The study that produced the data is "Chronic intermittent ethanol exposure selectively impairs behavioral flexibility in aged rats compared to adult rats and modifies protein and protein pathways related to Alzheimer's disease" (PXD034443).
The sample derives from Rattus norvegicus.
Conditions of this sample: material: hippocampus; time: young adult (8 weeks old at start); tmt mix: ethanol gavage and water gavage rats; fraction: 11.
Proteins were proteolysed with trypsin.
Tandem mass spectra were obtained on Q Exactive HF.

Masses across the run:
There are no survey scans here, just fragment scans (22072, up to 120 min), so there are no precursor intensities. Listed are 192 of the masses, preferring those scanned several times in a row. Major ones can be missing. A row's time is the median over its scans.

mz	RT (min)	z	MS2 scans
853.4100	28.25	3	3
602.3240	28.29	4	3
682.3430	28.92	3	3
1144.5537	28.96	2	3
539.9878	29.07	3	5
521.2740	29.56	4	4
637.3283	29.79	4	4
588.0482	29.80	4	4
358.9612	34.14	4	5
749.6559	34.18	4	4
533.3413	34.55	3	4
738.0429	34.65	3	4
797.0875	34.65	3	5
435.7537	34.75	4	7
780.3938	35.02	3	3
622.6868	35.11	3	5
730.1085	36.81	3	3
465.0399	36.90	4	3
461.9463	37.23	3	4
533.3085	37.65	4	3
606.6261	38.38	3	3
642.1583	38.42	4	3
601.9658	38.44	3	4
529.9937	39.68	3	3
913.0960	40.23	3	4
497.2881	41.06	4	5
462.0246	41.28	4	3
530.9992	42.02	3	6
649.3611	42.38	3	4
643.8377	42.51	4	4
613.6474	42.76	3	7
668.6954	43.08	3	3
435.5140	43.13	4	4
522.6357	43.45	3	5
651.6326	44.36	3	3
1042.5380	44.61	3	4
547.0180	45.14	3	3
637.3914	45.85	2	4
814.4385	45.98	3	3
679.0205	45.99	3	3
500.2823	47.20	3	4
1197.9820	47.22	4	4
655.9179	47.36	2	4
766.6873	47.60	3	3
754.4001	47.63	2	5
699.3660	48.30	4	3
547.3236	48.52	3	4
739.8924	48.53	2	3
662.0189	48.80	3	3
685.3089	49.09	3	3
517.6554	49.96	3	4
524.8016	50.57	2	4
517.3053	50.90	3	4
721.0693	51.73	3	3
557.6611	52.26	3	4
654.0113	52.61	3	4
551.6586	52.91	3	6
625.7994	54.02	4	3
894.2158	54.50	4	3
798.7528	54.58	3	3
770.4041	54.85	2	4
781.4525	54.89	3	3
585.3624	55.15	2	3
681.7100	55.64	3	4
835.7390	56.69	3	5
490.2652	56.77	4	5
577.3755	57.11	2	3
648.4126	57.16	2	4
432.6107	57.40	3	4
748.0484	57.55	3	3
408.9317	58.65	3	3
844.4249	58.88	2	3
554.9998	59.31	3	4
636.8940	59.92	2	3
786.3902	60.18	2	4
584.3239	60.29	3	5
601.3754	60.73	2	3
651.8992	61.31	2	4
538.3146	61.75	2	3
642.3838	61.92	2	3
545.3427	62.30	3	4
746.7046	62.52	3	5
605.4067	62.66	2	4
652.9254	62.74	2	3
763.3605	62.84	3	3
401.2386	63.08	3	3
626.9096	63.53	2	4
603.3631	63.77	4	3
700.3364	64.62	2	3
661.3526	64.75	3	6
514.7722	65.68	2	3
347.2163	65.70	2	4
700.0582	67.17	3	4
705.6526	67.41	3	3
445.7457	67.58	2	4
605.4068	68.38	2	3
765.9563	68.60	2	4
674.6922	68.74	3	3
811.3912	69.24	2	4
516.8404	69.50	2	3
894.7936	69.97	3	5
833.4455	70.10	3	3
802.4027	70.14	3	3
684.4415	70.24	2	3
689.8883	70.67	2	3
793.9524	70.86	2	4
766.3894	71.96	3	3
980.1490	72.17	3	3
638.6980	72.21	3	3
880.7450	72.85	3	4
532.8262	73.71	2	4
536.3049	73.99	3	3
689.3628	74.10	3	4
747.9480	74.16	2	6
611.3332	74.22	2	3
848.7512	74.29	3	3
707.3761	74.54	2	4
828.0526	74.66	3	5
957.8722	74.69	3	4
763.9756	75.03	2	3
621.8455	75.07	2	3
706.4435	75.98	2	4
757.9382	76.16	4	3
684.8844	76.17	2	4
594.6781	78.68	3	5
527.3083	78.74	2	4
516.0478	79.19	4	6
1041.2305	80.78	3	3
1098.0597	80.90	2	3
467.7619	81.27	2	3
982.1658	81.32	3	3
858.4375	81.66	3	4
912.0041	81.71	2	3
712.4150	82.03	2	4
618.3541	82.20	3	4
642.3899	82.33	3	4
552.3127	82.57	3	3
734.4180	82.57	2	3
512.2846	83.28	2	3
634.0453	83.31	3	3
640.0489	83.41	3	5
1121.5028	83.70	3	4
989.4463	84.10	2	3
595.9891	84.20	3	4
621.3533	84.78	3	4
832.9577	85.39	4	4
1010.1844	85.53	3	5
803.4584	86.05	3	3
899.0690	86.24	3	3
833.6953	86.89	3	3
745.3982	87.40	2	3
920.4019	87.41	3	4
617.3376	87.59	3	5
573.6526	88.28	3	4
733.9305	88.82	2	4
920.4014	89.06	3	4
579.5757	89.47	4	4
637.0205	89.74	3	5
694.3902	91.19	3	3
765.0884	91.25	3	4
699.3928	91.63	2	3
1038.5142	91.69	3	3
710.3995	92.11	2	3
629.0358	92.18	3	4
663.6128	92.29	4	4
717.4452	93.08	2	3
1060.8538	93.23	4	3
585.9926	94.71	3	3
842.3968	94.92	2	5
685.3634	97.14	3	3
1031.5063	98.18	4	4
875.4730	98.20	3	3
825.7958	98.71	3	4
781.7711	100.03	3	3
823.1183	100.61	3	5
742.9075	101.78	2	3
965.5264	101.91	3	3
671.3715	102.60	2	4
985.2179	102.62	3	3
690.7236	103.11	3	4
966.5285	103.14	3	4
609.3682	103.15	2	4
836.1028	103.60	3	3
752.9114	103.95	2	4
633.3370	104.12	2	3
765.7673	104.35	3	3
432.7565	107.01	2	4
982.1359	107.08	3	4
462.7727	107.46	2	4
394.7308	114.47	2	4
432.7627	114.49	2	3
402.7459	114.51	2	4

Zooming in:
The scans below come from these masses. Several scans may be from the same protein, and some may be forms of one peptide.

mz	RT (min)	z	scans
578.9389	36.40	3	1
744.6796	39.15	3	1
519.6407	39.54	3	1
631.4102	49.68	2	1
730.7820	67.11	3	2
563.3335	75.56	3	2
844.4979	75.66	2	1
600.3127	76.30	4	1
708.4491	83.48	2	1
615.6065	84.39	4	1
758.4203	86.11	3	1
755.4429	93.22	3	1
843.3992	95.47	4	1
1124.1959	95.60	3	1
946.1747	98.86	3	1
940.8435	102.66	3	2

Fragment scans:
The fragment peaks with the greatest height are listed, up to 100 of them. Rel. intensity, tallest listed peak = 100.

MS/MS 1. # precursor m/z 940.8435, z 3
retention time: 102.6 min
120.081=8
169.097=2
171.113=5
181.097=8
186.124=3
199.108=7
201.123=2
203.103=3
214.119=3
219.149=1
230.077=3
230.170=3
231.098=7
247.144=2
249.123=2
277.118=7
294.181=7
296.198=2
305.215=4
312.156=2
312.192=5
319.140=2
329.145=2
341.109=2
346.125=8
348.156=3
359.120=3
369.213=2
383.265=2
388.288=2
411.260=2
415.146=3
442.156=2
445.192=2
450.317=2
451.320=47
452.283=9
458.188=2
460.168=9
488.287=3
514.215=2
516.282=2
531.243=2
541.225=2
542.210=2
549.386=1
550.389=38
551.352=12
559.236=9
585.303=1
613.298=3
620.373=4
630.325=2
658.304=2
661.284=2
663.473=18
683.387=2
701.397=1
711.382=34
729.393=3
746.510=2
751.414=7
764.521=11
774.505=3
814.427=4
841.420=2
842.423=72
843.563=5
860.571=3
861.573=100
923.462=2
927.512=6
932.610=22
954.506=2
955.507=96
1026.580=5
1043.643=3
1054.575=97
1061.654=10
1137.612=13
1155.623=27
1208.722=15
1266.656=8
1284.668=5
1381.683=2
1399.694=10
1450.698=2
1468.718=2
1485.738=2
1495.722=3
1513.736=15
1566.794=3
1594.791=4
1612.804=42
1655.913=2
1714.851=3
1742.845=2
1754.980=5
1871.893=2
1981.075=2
What each peak is: 120.081 -> immonium F; 169.097 -> int. AP; 171.113 -> int. PT-CO; 181.097 -> int. PT-H2O; 186.124 -> int. NV-CO; 199.108 -> int. PT; 201.123 -> int. VT; 203.103 -> int. TE-CO; 214.119 -> int. NV; 219.149 -> int. VF-CO; 230.077 -> int. DN; 231.098 -> int. TE; 247.144 -> int. VF; 249.123 -> int. FE-CO; 277.118 -> int. FE; 294.181 -> int. PTL-H2O; 305.215 -> cleaved tag; 312.192 -> int. PTL; 329.145 -> int. DNV; 341.109 -> int. EDN-H2O; 346.125 -> int. TED; 348.156 -> int. FEA; 359.120 -> int. EDN; 411.260 -> int. PTLV; 445.192 -> int. VTED; 451.320 -> y1; 452.283 -> b1; 458.188 -> int. EDNV; 460.168 -> int. TEDN; 550.389 -> y2; 551.352 -> b2; 663.473 -> y3; 683.387 -> a3; 711.382 -> b3; 746.510 -> y4-H2O; 764.521 -> y4; 814.427 -> a4; 842.423 -> b4; 843.563 -> y5-H2O; 861.573 -> y5; 927.512 -> a5; 932.610 -> y6; 955.507 -> b5; 1026.580 -> a6; 1043.643 -> y7-H2O; 1054.575 -> b6; 1061.654 -> y7; 1137.612 -> b7-H2O; 1155.623 -> b7; 1208.722 -> y8; 1266.656 -> b8-H2O; 1284.668 -> b8; 1381.683 -> b9-H2O; 1399.694 -> b9; 1485.738 -> a10; 1495.722 -> b10-H2O; 1513.736 -> b10; 1594.791 -> b11-H2O; 1612.804 -> b11; 1742.845 -> b12-NH3; 1871.893 -> b13-NH3
Top candidate: (tmtpro)-FVC(cam)MLVTEDNVFEAPTLVK(tmtpro)
Estimated probability: 0.99

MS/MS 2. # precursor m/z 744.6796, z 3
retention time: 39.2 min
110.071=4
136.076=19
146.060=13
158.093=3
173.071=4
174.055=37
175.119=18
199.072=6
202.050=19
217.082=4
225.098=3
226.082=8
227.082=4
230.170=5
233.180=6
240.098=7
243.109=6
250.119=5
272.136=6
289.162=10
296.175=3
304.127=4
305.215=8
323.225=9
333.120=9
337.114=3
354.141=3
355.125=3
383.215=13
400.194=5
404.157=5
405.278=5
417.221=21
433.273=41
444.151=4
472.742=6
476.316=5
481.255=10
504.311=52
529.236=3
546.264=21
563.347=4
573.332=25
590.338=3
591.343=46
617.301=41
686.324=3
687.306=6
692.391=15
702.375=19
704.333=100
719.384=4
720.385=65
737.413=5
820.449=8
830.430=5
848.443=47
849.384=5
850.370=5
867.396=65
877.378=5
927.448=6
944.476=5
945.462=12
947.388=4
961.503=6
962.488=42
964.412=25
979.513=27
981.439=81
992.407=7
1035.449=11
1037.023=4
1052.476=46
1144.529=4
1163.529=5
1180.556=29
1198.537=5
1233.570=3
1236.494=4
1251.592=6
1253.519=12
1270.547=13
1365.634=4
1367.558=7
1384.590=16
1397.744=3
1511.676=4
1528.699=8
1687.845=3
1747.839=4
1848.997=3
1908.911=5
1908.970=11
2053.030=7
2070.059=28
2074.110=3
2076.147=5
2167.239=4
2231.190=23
What each peak is: 136.076 -> immonium Y; 158.093 -> y1-NH3; 175.119 -> y1; 199.072 -> int. SE-H2O; 217.082 -> int. SE; 243.109 -> int. QN; 272.136 -> y2-NH3; 289.162 -> y2; 305.215 -> cleaved tag; 333.120 -> int. NW(diox); 400.194 -> y3-NH3; 404.157 -> int. NW(diox)A; 405.278 -> a1; 417.221 -> y3; 433.273 -> b1; 476.316 -> a2; 504.311 -> b2; 529.236 -> y4-NH3; 546.264 -> y4; 563.347 -> a3; 573.332 -> b3-H2O; 591.343 -> b3; 617.301 -> y5; 686.324 -> y6-H2O; 687.306 -> y6-NH3; 692.391 -> a4; 702.375 -> b4-H2O; 704.333 -> y6; 720.385 -> b4; 820.449 -> a5; 830.430 -> b5-H2O; 848.443 -> b5; 849.384 -> y7-H2O; 850.370 -> y7-NH3; 867.396 -> y7; 944.476 -> b6-H2O; 945.462 -> b6-NH3; 962.488 -> b6; 964.412 -> y8-NH3; 981.439 -> y8; 1035.449 -> y9-NH3; 1052.476 -> y9; 1163.529 -> b7-NH3; 1180.556 -> b7; 1251.592 -> b8; 1253.519 -> y10-NH3; 1270.547 -> y10; 1365.634 -> b9; 1367.558 -> y11-NH3; 1384.590 -> y11; 1511.676 -> b10-NH3; 1528.699 -> b10
Top candidate: (tmtpro)-QASEQNW(diox)ANYSAEQNR
Estimated probability: 0.90

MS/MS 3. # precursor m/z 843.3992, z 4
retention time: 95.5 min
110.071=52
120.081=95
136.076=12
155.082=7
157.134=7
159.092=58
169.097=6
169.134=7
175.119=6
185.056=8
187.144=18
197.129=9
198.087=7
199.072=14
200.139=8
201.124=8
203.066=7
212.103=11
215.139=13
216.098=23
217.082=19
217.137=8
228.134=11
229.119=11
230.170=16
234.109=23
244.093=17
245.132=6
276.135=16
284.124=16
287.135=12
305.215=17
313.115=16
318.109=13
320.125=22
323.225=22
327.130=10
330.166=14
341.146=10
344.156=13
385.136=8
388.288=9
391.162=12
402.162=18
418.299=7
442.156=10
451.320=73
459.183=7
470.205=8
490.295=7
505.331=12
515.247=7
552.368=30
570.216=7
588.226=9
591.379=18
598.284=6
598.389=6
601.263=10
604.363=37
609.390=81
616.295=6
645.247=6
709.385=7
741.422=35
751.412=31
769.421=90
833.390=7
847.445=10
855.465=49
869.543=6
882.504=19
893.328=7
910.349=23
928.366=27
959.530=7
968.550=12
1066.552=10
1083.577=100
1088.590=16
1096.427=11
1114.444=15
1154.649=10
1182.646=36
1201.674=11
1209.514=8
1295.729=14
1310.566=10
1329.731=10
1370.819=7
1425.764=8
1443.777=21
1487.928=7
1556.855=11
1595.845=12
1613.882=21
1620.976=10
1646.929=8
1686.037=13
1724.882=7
What each peak is: 159.092 -> immonium W; 198.087 -> b2-H2O; 199.072 -> b2-NH3; 212.103 -> int. GPG; 216.098 -> b2; 284.124 -> int. EGP; 287.135 -> int. SQA; 305.215 -> cleaved tag; 313.115 -> b3-NH3; 318.109 -> int. MAD; 330.166 -> int. TLD; 341.146 -> int. EGPG; 402.162 -> int. DSQA; 442.156 -> b4-NH3; 451.320 -> y1; 459.183 -> b4; 470.205 -> int. PGEW; 552.368 -> y2; 570.216 -> b5-H2O; 588.226 -> b5; 591.379 -> y3-H2O; 609.390 -> y3; 645.247 -> b6; 751.412 -> y4-H2O; 769.421 -> y4; 882.504 -> y5; 910.349 -> b9-H2O; 928.366 -> b9; 1096.427 -> b10-H2O; 1114.444 -> b10; 1209.514 -> b11-H2O; 1310.566 -> b12-H2O
Top candidate: QSNEEGPGEWLTLDSQAIMADSEIC(cam)GTK(tmtpro)
Estimated probability: 0.90

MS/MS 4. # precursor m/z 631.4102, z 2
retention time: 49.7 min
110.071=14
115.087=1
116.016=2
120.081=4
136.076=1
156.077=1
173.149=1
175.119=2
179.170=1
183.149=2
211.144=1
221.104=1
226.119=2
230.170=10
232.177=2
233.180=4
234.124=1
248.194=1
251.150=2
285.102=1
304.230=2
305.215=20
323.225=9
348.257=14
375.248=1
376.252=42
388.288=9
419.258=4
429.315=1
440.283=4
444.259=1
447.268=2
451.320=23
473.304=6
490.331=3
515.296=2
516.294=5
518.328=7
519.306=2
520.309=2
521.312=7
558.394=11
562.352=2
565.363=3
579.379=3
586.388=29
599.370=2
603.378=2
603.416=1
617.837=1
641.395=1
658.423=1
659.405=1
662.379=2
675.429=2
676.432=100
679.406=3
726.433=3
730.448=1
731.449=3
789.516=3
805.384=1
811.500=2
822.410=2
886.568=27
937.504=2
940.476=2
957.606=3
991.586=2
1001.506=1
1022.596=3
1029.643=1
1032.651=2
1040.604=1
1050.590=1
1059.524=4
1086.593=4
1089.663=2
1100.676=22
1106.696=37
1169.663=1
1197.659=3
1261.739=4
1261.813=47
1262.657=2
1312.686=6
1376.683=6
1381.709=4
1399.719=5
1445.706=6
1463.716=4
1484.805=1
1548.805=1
What each peak is: 183.149 -> int. PL-CO; 211.144 -> int. PL; 226.119 -> int. PGA; 305.215 -> cleaved tag; 348.257 -> a1; 376.252 -> b1; 451.320 -> y1; 473.304 -> b2; 558.394 -> a3; 562.352 -> y3-NH3; 579.379 -> y3; 586.388 -> b3; 658.423 -> y4-H2O; 659.405 -> y4-NH3; 676.432 -> y4; 789.516 -> y5; 811.500 -> b6; 886.568 -> y6; 1261.813 -> prec
Top candidate: (tmtpro)-APLPGAK(tmtpro)
Estimated probability: 0.98

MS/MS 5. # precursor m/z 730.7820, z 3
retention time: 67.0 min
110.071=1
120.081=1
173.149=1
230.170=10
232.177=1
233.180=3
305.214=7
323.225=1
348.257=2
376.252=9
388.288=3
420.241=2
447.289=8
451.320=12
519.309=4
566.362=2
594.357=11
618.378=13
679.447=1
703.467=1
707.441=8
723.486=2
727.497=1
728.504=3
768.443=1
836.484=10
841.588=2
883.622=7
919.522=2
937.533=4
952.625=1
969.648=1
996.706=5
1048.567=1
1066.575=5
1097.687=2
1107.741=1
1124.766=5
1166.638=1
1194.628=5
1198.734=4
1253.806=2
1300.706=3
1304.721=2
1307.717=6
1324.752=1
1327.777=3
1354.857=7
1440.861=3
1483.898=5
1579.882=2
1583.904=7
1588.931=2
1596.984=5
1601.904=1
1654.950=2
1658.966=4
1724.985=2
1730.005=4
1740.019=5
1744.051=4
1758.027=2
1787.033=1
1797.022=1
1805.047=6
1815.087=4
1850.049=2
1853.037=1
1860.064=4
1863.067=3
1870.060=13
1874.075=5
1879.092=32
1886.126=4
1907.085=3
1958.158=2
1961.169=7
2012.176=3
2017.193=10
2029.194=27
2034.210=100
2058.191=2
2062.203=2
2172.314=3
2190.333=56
What each peak is: 120.081 -> immonium F; 305.214 -> cleaved tag; 348.257 -> a1; 376.252 -> b1; 447.289 -> b2; 451.320 -> y1; 566.362 -> a3; 594.357 -> b3; 679.447 -> a4; 707.441 -> b4; 836.484 -> b5; 883.622 -> y2; 919.522 -> b6-H2O; 937.533 -> b6; 996.706 -> y3; 1048.567 -> b7-H2O; 1066.575 -> b7; 1107.741 -> y4-NH3; 1124.766 -> y4; 1166.638 -> a8; 1194.628 -> b8; 1253.806 -> y5; 1307.717 -> b9; 1354.857 -> y6; 1483.898 -> y7; 1596.984 -> y8; 1740.019 -> b10; 1744.051 -> y9; 1815.087 -> y10; 2190.333 -> prec
Top candidate: (tmtpro)-AAFLETEQLK(tmtpro)K(tmtpro)
Estimated probability: 0.99

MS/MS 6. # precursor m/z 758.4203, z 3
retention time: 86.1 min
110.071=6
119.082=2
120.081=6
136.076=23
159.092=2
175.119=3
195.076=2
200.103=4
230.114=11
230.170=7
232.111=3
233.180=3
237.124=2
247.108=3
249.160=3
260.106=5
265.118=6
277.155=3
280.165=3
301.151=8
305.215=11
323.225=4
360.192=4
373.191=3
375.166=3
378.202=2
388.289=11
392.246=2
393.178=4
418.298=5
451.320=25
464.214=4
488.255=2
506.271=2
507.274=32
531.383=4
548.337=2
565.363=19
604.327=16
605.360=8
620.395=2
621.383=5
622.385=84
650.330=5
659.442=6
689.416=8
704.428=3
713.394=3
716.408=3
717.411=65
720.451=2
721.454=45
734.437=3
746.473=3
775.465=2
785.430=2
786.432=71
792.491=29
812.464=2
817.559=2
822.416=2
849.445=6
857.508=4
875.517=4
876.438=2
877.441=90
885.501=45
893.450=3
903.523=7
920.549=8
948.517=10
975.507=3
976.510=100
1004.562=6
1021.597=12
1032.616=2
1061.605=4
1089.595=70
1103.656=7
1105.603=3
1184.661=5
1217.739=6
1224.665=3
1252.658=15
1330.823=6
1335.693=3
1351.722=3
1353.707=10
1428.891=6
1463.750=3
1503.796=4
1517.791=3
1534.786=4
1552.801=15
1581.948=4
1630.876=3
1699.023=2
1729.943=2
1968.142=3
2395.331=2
What each peak is: 136.076 -> immonium Y; 200.103 -> int. QA; 230.114 -> int. TQ; 232.111 -> int. C(cam)V-CO; 237.124 -> int. YT-CO; 247.108 -> int. YT-H2O; 249.160 -> int. LY-CO; 260.106 -> int. C(cam)V; 265.118 -> int. YT; 277.155 -> int. LY; 301.151 -> int. TQA; 305.215 -> cleaved tag; 360.192 -> int. LYT-H2O; 373.191 -> int. IC(cam)V; 375.166 -> int. YTQ-H2O; 378.202 -> int. LYT; 392.246 -> b1; 393.178 -> int. YTQ; 451.320 -> y1; 464.214 -> int. YTQA; 507.274 -> b2; 548.337 -> y2-NH3; 565.363 -> y2; 604.327 -> b3; 605.360 -> y3-NH3; 622.385 -> y3; 689.416 -> a4; 704.428 -> y4-NH3; 717.411 -> b4; 721.454 -> y4; 775.465 -> y5-NH3; 792.491 -> y5; 849.445 -> a5; 877.441 -> b5; 903.523 -> y6-NH3; 920.549 -> y6; 948.517 -> a6; 976.510 -> b6; 1004.562 -> y7-NH3; 1021.597 -> y7; 1061.605 -> a7; 1089.595 -> b7; 1184.661 -> y8; 1224.665 -> a8; 1252.658 -> b8; 1335.693 -> b9-H2O; 1353.707 -> b9; 1463.750 -> b10-H2O; 1534.786 -> b11-H2O; 1552.801 -> b11
Top candidate: (tmtpro)-SDPIC(cam)VLYTQAVGNK(tmtpro)
Estimated probability: 0.99

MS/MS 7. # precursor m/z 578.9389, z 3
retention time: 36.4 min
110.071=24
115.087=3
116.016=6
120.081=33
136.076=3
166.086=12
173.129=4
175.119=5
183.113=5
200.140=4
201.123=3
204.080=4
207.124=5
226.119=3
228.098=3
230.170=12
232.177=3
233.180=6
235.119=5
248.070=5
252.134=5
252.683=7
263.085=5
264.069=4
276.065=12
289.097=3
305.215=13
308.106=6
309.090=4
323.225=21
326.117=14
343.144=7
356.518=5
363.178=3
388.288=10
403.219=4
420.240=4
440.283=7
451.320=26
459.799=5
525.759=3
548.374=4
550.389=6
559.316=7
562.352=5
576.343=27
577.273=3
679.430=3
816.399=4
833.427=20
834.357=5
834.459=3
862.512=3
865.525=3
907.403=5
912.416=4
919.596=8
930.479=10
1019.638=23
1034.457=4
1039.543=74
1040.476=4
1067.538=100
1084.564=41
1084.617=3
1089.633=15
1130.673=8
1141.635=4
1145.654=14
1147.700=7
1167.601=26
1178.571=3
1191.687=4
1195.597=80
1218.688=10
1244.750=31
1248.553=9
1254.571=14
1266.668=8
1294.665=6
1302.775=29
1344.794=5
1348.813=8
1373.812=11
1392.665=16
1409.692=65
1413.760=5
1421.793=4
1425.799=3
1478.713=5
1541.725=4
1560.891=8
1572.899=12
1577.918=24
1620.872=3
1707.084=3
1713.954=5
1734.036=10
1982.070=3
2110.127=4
What each peak is: 110.071 -> immonium H; 120.081 -> immonium F; 166.086 -> y1; 305.215 -> cleaved tag; 308.106 -> y2-H2O; 326.117 -> y2; 363.178 -> int. PHQ; 525.759 -> b6-NH3²⁺; 559.316 -> b2-NH3; 576.343 -> b2; 577.273 -> int. PHQVD; 816.399 -> b4-NH3; 833.427 -> b4; 930.479 -> b5; 1039.543 -> a6; 1067.538 -> b6; 1167.601 -> a7; 1178.571 -> b7-NH3; 1195.597 -> b7; 1266.668 -> a8; 1294.665 -> b8; 1392.665 -> b9-NH3; 1409.692 -> b9
Top candidate: (tmtpro)-RDPC(cam)PHQVDC(cam)F
Estimated probability: 0.98

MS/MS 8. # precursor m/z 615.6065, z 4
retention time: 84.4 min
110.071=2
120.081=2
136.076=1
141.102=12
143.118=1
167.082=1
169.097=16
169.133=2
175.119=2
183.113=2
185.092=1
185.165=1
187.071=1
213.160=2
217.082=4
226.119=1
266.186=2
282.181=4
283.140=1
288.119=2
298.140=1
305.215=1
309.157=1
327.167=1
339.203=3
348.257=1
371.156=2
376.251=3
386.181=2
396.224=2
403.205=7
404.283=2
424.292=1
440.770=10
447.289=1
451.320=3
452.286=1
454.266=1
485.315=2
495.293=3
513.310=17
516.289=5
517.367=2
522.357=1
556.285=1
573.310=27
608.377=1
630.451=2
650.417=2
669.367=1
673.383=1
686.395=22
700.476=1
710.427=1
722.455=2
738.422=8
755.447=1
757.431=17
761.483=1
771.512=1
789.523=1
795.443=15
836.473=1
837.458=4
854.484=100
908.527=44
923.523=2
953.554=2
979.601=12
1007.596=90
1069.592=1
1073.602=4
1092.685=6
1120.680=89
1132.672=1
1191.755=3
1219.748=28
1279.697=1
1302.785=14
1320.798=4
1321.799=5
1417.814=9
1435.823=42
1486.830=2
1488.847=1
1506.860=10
What each peak is: 110.071 -> immonium H; 141.102 -> int. PA-CO; 169.097 -> int. PA; 175.119 -> y1; 185.165 -> int. LV-CO; 187.071 -> int. DA; 213.160 -> int. LV; 217.082 -> int. TD; 226.119 -> int. PQ; 282.181 -> int. PAL; 283.140 -> int. PQG; 288.119 -> int. TDA; 305.215 -> cleaved tag; 339.203 -> int. AVPA; 348.257 -> a1; 376.251 -> b1; 386.181 -> y4-NH3; 396.224 -> int. PQGL; 403.205 -> y4; 452.286 -> int. PALGL; 485.315 -> a2; 495.293 -> int. PQGLV; 513.310 -> b2; 516.289 -> y5; 556.285 -> y6-NH3; 573.310 -> y6; 608.377 -> int. PQGLVL; 669.367 -> y7-NH3; 686.395 -> y7; 710.427 -> a4; 738.422 -> b4; 757.431 -> y8; 795.443 -> b5; 837.458 -> y9-NH3; 854.484 -> y9; 908.527 -> b6; 953.554 -> y10; 979.601 -> a7; 1007.596 -> b7; 1092.685 -> a8; 1120.680 -> b8; 1191.755 -> a9; 1219.748 -> b9; 1302.785 -> b10-H2O; 1320.798 -> b10; 1321.799 -> b10 isotope; 1417.814 -> b11-H2O; 1435.823 -> b11; 1488.847 -> b12-H2O; 1506.860 -> b12
Top candidate: (tmtpro)-AHPQGLVLVTDAVPALGLGNGR
Estimated probability: 0.99

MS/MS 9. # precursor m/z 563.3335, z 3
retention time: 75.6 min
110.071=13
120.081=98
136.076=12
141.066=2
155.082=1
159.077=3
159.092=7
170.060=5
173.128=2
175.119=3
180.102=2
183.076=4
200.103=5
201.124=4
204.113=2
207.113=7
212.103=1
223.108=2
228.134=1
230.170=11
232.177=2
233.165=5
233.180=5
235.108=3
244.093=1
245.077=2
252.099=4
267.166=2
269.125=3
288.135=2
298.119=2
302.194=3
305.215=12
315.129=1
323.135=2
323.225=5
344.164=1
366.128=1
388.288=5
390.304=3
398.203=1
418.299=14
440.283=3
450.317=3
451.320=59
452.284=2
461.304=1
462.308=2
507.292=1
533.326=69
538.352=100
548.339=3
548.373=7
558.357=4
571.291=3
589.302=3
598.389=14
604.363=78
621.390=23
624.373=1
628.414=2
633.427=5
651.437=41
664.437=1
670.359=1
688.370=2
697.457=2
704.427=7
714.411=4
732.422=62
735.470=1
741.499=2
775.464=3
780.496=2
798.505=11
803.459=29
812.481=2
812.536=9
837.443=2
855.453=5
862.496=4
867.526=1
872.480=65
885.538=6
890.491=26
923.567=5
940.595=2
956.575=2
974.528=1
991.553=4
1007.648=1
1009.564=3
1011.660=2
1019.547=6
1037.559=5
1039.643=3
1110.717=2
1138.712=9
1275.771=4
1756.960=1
What each peak is: 120.081 -> immonium F; 141.066 -> int. AS-H2O; 159.077 -> int. AS; 173.128 -> int. LS-CO; 200.103 -> int. AQ; 201.124 -> int. LS; 207.113 -> int. SF-CO; 235.108 -> int. SF; 305.215 -> cleaved tag; 315.129 -> int. DAQ; 390.304 -> a1; 418.299 -> b1; 451.320 -> y1; 533.326 -> b2; 538.352 -> y2; 604.363 -> b3; 633.427 -> y3-H2O; 651.437 -> y3; 704.427 -> a4; 714.411 -> b4-H2O; 732.422 -> b4; 775.464 -> a5; 780.496 -> y4-H2O; 798.505 -> y4; 803.459 -> b5; 862.496 -> a6; 867.526 -> y5-H2O; 872.480 -> b6-H2O; 885.538 -> y5; 890.491 -> b6; 956.575 -> y6; 1009.564 -> a7; 1019.547 -> b7-H2O; 1037.559 -> b7
Top candidate: (tmtpro)-LDAQASFLSK(tmtpro)
Estimated probability: 0.99

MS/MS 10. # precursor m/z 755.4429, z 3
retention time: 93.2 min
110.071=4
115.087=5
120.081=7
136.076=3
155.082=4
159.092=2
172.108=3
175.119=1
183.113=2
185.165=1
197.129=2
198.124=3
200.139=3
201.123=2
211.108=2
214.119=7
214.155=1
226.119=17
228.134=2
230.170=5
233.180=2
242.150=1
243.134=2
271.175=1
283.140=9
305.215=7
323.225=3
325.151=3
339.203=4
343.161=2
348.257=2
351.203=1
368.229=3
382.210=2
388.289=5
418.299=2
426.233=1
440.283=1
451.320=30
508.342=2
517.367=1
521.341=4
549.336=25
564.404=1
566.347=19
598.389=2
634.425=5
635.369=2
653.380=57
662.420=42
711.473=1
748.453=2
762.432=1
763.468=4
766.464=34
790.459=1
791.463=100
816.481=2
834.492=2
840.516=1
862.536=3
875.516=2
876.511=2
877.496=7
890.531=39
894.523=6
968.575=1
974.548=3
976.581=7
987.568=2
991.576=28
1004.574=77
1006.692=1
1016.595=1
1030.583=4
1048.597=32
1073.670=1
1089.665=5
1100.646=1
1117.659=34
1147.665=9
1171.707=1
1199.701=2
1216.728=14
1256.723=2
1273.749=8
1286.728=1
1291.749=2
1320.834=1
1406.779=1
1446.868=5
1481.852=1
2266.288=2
What each peak is: 120.081 -> immonium F; 155.082 -> int. GP; 183.113 -> int. LS-H2O; 198.124 -> int. PQ-CO; 200.139 -> int. NI-CO; 201.123 -> int. LS; 214.119 -> int. VN; 214.155 -> int. QL-CO; 226.119 -> int. PQ; 228.134 -> int. NI; 242.150 -> int. QL; 243.134 -> int. IE; 283.140 -> int. GPQ; 305.215 -> cleaved tag; 325.151 -> int. EVN-H2O; 339.203 -> int. PQL; 343.161 -> int. EVN; 382.210 -> int. VGPQ; 426.233 -> int. PQLS; 451.320 -> y1; 521.341 -> a2; 549.336 -> b2; 566.347 -> y2; 634.425 -> a3; 635.369 -> y3-H2O; 653.380 -> y3; 662.420 -> b3; 748.453 -> y4-H2O; 763.468 -> a4; 766.464 -> y4; 791.463 -> b4; 862.536 -> a5; 876.511 -> y5-H2O; 877.496 -> y5-NH3; 890.531 -> b5; 894.523 -> y5; 974.548 -> y6-NH3; 976.581 -> a6; 991.576 -> y6; 1004.574 -> b6; 1030.583 -> y7-H2O; 1048.597 -> y7; 1089.665 -> a7; 1117.659 -> b7; 1147.665 -> y8; 1199.701 -> b8-NH3; 1216.728 -> b8; 1256.723 -> b9-NH3; 1273.749 -> b9
Top candidate: (tmtpro)-PFIEVNIVGPQLSDK(tmtpro)
Estimated probability: 0.99

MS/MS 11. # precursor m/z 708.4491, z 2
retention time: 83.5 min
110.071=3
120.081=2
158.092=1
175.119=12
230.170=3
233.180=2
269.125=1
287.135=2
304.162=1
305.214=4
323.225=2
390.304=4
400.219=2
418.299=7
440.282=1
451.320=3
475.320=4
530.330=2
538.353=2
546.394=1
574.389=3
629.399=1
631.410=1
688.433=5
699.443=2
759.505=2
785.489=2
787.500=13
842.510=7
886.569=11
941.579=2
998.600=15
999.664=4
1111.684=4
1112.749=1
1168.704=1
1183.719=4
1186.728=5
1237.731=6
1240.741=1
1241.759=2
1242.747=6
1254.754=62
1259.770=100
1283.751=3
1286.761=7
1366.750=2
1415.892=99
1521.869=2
What each peak is: 158.092 -> y1-NH3; 175.119 -> y1; 287.135 -> y2-NH3; 304.162 -> y2; 305.214 -> cleaved tag; 390.304 -> a1; 400.219 -> y3-NH3; 418.299 -> b1; 475.320 -> b2; 530.330 -> y4; 546.394 -> a3; 574.389 -> b3; 629.399 -> y5; 631.410 -> b4; 688.433 -> b5; 699.443 -> prec-H2O²⁺; 759.505 -> a6; 785.489 -> y7; 787.500 -> b6; 842.510 -> y8; 886.569 -> b7; 941.579 -> y9; 998.600 -> y10; 1415.892 -> prec
Top candidate: (tmtpro)-LGVGGVVLLER
Estimated probability: 0.99

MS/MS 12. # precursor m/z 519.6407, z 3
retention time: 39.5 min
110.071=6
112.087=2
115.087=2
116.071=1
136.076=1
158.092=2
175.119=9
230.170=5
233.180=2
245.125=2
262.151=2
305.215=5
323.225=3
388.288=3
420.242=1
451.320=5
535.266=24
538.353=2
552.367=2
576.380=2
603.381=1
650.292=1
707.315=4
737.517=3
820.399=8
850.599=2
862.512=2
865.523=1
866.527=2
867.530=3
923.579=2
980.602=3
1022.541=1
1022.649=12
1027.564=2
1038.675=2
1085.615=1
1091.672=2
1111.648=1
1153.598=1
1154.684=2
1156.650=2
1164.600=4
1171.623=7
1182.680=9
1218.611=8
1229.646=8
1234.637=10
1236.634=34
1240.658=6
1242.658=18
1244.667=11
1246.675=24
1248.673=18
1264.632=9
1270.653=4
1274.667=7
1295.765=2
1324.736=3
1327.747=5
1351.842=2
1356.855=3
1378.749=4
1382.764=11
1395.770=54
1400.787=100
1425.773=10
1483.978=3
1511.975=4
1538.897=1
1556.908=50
What each peak is: 112.087 -> immonium R-NH3; 158.092 -> y1-NH3; 175.119 -> y1; 245.125 -> y2-NH3; 262.151 -> y2; 305.215 -> cleaved tag; 535.266 -> y4; 650.292 -> y5; 707.315 -> y6; 737.517 -> b1; 820.399 -> y7; 850.599 -> b2; 1022.649 -> b4; 1154.684 -> a5; 1182.680 -> b5; 1295.765 -> b6; 1556.908 -> prec
Top candidate: (tmtpro)-K(tmtpro)LGDC(cam)ISR
Estimated probability: 0.90

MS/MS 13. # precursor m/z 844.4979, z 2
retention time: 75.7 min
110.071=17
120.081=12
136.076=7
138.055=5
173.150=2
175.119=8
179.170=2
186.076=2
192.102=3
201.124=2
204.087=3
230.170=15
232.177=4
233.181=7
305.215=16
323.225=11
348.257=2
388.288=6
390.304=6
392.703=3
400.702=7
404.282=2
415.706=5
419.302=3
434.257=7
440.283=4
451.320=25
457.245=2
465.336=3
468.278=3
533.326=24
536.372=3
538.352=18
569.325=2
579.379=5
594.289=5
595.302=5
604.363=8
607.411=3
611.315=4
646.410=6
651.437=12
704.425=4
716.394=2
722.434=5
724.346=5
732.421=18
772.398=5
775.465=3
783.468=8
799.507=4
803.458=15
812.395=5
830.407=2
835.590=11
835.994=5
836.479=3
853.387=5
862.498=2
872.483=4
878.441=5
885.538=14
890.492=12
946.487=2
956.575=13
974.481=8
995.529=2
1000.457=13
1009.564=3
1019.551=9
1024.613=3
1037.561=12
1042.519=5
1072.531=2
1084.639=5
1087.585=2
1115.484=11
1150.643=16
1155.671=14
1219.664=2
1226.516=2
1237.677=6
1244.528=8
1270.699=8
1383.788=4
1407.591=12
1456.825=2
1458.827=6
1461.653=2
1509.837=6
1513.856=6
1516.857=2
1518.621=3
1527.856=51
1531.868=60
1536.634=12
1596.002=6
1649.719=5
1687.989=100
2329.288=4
Same neutral mass as scan 9, at another charge and at about the same time. Shared peaks include scan 9's b5, b6, b7, y1, y2, y3, y5 and y6.
What each peak is: 120.081 -> immonium F; 305.215 -> cleaved tag; 390.304 -> a1; 451.320 -> y1; 533.326 -> b2; 538.352 -> y2; 604.363 -> b3; 651.437 -> y3; 704.425 -> a4; 732.421 -> b4; 775.465 -> a5; 803.458 -> b5; 862.498 -> a6; 872.483 -> b6-H2O; 885.538 -> y5; 890.492 -> b6; 956.575 -> y6; 1009.564 -> a7; 1019.551 -> b7-H2O; 1037.561 -> b7; 1084.639 -> y7; 1150.643 -> b8; 1155.671 -> y8; 1219.664 -> b9-H2O; 1237.677 -> b9; 1270.699 -> y9; 1687.989 -> prec
Top candidate: (tmtpro)-LDAQASFLSK(tmtpro)
Estimated probability: 0.99

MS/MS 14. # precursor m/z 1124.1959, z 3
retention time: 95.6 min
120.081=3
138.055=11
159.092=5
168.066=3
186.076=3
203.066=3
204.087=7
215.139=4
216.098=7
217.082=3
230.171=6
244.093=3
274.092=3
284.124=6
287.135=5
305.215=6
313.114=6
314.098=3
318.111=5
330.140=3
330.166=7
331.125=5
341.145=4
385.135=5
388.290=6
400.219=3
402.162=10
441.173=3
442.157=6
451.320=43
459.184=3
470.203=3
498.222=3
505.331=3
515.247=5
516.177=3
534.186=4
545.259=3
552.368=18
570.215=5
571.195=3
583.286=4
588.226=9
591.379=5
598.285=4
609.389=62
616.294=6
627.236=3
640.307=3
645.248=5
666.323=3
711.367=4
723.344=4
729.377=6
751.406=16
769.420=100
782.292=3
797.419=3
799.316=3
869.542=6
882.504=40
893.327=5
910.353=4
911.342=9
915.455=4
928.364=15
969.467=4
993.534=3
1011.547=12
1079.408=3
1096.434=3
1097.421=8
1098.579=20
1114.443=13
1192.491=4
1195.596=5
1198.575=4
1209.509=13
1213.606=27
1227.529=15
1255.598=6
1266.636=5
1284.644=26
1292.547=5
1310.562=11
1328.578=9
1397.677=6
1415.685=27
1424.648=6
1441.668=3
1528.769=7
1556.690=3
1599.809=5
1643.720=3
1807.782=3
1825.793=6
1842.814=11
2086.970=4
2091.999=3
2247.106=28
Same neutral mass as scan 3, in a different charge state and at about the same time. Shared peaks include that scan's b6, b9, b10, y1, y2, y3, y4 and y5.
What each peak is: 159.092 -> immonium W; 203.066 -> int. DS; 215.139 -> int. LT; 216.098 -> b2; 217.082 -> int. SE; 244.093 -> int. NE; 284.124 -> int. EGP; 287.135 -> int. SQA; 305.215 -> cleaved tag; 313.114 -> b3-NH3; 318.111 -> int. MAD; 330.140 -> b3; 330.166 -> int. TLD; 331.125 -> int. SNE; 341.145 -> int. EGPG; 400.219 -> int. SQAI; 402.162 -> int. DSQA; 441.173 -> b4-H2O; 442.157 -> b4-NH3; 451.320 -> y1; 459.184 -> b4; 470.203 -> int. PGEW; 552.368 -> y2; 570.215 -> b5-H2O; 571.195 -> b5-NH3; 583.286 -> int. PGEWL; 588.226 -> b5; 591.379 -> y3-H2O; 609.389 -> y3; 627.236 -> b6-H2O; 645.248 -> b6; 751.406 -> y4-H2O; 769.420 -> y4; 782.292 -> b8-NH3; 799.316 -> b8; 882.504 -> y5; 910.353 -> b9-H2O; 911.342 -> b9-NH3; 928.364 -> b9; 993.534 -> y6-H2O; 1011.547 -> y6; 1096.434 -> b10-H2O; 1097.421 -> b10-NH3; 1098.579 -> y7; 1114.443 -> b10; 1195.596 -> y8-H2O; 1209.509 -> b11-H2O; 1213.606 -> y8; 1227.529 -> b11; 1266.636 -> y9-H2O; 1284.644 -> y9; 1310.562 -> b12-H2O; 1328.578 -> b12; 1397.677 -> y10-H2O; 1415.685 -> y10; 1441.668 -> b13; 1528.769 -> y11; 1556.690 -> b14; 1599.809 -> y12; 1643.720 -> b15; 1825.793 -> b17-NH3; 1842.814 -> b17
Top candidate: QSNEEGPGEWLTLDSQAIMADSEIC(cam)GTK(tmtpro)
Estimated probability: 0.99

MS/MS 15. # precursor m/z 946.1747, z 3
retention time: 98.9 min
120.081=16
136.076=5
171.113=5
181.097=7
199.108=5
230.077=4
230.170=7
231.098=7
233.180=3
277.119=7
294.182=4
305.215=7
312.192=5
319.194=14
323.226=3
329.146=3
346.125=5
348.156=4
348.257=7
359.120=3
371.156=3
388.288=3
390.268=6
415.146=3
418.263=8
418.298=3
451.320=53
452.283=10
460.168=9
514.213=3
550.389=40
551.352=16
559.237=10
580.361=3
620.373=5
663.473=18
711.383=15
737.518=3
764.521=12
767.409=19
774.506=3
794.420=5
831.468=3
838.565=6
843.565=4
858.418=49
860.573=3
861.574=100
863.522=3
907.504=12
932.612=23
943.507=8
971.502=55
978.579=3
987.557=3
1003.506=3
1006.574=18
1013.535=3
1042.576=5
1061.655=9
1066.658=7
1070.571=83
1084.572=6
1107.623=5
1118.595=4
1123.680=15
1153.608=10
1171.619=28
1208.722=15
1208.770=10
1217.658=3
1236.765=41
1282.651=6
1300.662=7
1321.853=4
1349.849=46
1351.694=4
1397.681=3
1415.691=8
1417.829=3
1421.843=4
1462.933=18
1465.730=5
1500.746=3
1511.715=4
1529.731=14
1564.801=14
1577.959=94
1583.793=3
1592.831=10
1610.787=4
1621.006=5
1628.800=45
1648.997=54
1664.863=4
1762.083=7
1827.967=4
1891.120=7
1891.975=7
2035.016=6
Relative to scan 1, this peptide measures about 15.99 Da heavier. The peaks in common include scan 1's y1, y2, y3, y4, y5, y6, y7 and y8. Moved by the same mass: that scan's b4 to 858.418, b5 to 971.502, b6 to 1070.571, b7 to 1171.619, b8 to 1300.662.
What each peak is: 120.081 -> immonium F; 171.113 -> int. PT-CO; 181.097 -> int. PT-H2O; 199.108 -> int. PT; 230.077 -> int. DN; 231.098 -> int. TE; 277.119 -> int. FE; 294.182 -> int. PTL-H2O; 305.215 -> cleaved tag; 312.192 -> int. PTL; 329.146 -> int. DNV; 346.125 -> int. TED; 348.156 -> int. FEA; 359.120 -> int. EDN; 451.320 -> y1; 452.283 -> b1; 460.168 -> int. TEDN; 550.389 -> y2; 551.352 -> b2; 663.473 -> y3; 711.383 -> b3; 764.521 -> y4; 794.420 -> b4-CH4SO; 843.565 -> y5-H2O; 858.418 -> b4; 861.574 -> y5; 907.504 -> b5-CH4SO; 932.612 -> y6; 943.507 -> a5; 971.502 -> b5; 1006.574 -> b6-CH4SO; 1042.576 -> a6; 1061.655 -> y7; 1070.571 -> b6; 1107.623 -> b7-CH4SO; 1153.608 -> b7-H2O; 1171.619 -> b7; 1208.722 -> y8; 1282.651 -> b8-H2O; 1300.662 -> b8; 1351.694 -> b9-CH4SO; 1397.681 -> b9-H2O; 1415.691 -> b9; 1421.843 -> y10; 1465.730 -> b10-CH4SO; 1511.715 -> b10-H2O; 1529.731 -> b10; 1564.801 -> b11-CH4SO; 1610.787 -> b11-H2O; 1628.800 -> b11
Top candidate: (tmtpro)-FVC(cam)M(ox)LVTEDNVFEAPTLVK(tmtpro)
Estimated probability: 0.99

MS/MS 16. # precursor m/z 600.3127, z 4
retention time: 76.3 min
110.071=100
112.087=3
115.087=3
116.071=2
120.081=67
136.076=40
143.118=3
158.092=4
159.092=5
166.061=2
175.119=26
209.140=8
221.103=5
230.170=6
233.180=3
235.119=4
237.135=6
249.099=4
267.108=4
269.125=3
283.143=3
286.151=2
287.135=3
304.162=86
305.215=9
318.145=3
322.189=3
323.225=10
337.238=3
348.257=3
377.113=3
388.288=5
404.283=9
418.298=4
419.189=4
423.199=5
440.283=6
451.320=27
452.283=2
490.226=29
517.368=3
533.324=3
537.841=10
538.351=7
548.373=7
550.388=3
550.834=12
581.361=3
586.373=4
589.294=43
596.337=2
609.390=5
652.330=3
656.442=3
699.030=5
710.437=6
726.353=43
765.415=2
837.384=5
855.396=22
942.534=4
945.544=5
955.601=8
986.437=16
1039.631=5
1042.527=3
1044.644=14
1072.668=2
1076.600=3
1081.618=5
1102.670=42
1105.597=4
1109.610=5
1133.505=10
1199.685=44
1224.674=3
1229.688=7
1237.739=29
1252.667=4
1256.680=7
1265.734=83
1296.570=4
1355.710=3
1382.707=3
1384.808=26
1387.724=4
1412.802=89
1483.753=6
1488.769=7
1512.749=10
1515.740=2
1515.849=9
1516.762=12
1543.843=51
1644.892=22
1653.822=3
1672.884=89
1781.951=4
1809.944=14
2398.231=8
What each peak is: 110.071 -> immonium H; 112.087 -> immonium R-NH3; 120.081 -> immonium F; 136.076 -> immonium Y; 158.092 -> y1-NH3; 175.119 -> y1; 209.140 -> int. HV-CO; 237.135 -> int. HV; 249.099 -> int. EH-H2O; 267.108 -> int. EH; 283.143 -> int. PGGA; 286.151 -> y2-H2O; 287.135 -> y2-NH3; 304.162 -> y2; 305.215 -> cleaved tag; 337.238 -> b3²⁺; 404.283 -> b1; 419.189 -> y3; 423.199 -> int. HVAD; 490.226 -> y4; 517.368 -> b2; 589.294 -> y5; 656.442 -> b3-NH3; 699.030 -> b16³⁺; 726.353 -> y6; 837.384 -> y7-H2O; 855.396 -> y7; 955.601 -> b7; 986.437 -> y8; 1102.670 -> b8; 1133.505 -> y9; 1237.739 -> a9; 1265.734 -> b9; 1296.570 -> y10; 1384.808 -> a10; 1412.802 -> b10; 1515.849 -> a11; 1543.843 -> b11; 1644.892 -> a12; 1672.884 -> b12; 1781.951 -> a13; 1809.944 -> b13; 2398.231 -> prec
Top candidate: (tmtpro)-VLRPGGAFYFMEHVADER
Estimated probability: 0.99

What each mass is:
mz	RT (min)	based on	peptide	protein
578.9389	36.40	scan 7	(tmtpro)-RDPC(cam)PHQVDC(cam)F	Gja1
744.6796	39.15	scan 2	(tmtpro)-QASEQNW(diox)ANYSAEQNR	Gja1
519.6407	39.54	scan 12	(tmtpro)-K(tmtpro)LGDC(cam)ISR	Alcam
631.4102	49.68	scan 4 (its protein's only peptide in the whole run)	(tmtpro)-APLPGAK(tmtpro)	Gask1a (rests on one peptide)
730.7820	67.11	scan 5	(tmtpro)-AAFLETEQLK(tmtpro)K(tmtpro)	Alcam
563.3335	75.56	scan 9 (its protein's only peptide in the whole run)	(tmtpro)-LDAQASFLSK(tmtpro)	Itih1 (rests on one peptide)
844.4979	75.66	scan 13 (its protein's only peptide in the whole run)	(tmtpro)-LDAQASFLSK(tmtpro)	Itih1 (rests on one peptide)
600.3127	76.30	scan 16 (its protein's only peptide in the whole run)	(tmtpro)-VLRPGGAFYFMEHVADER	Mettl7a (rests on one peptide)
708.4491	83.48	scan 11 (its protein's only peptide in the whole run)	(tmtpro)-LGVGGVVLLER	Sardh (rests on one peptide)
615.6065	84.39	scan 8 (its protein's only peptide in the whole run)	(tmtpro)-AHPQGLVLVTDAVPALGLGNGR	Amdhd2 (rests on one peptide)
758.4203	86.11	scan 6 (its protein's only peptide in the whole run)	(tmtpro)-SDPIC(cam)VLYTQAVGNK(tmtpro)	Cpne8 (rests on one peptide)
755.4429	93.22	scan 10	(tmtpro)-PFIEVNIVGPQLSDK(tmtpro)	Unc13a
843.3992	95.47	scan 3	QSNEEGPGEWLTLDSQAIMADSEIC(cam)GTK(tmtpro)	Unc13a
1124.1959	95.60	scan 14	QSNEEGPGEWLTLDSQAIMADSEIC(cam)GTK(tmtpro)	Unc13a
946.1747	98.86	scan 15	(tmtpro)-FVC(cam)M(ox)LVTEDNVFEAPTLVK(tmtpro)	Alcam
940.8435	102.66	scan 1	(tmtpro)-FVC(cam)MLVTEDNVFEAPTLVK(tmtpro)	Alcam

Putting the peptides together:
- Scans 1, 5, 12 and 15: 3 peptides of CD166 antigen (Alcam, O35112). These scans cover residues 111-129 and 143-160 of its 583 residues.
- Scans 2 and 7: 2 peptides of Gap junction alpha-1 protein (Gja1, P08050). These scans cover residues 189-199 and 304-319 of its 382 residues.
- Scans 3, 10 and 14: 2 peptides of Protein unc-13 homolog A (Unc13a, Q62768). These scans cover residues 87-114 and 1599-1613 of its 1735 residues.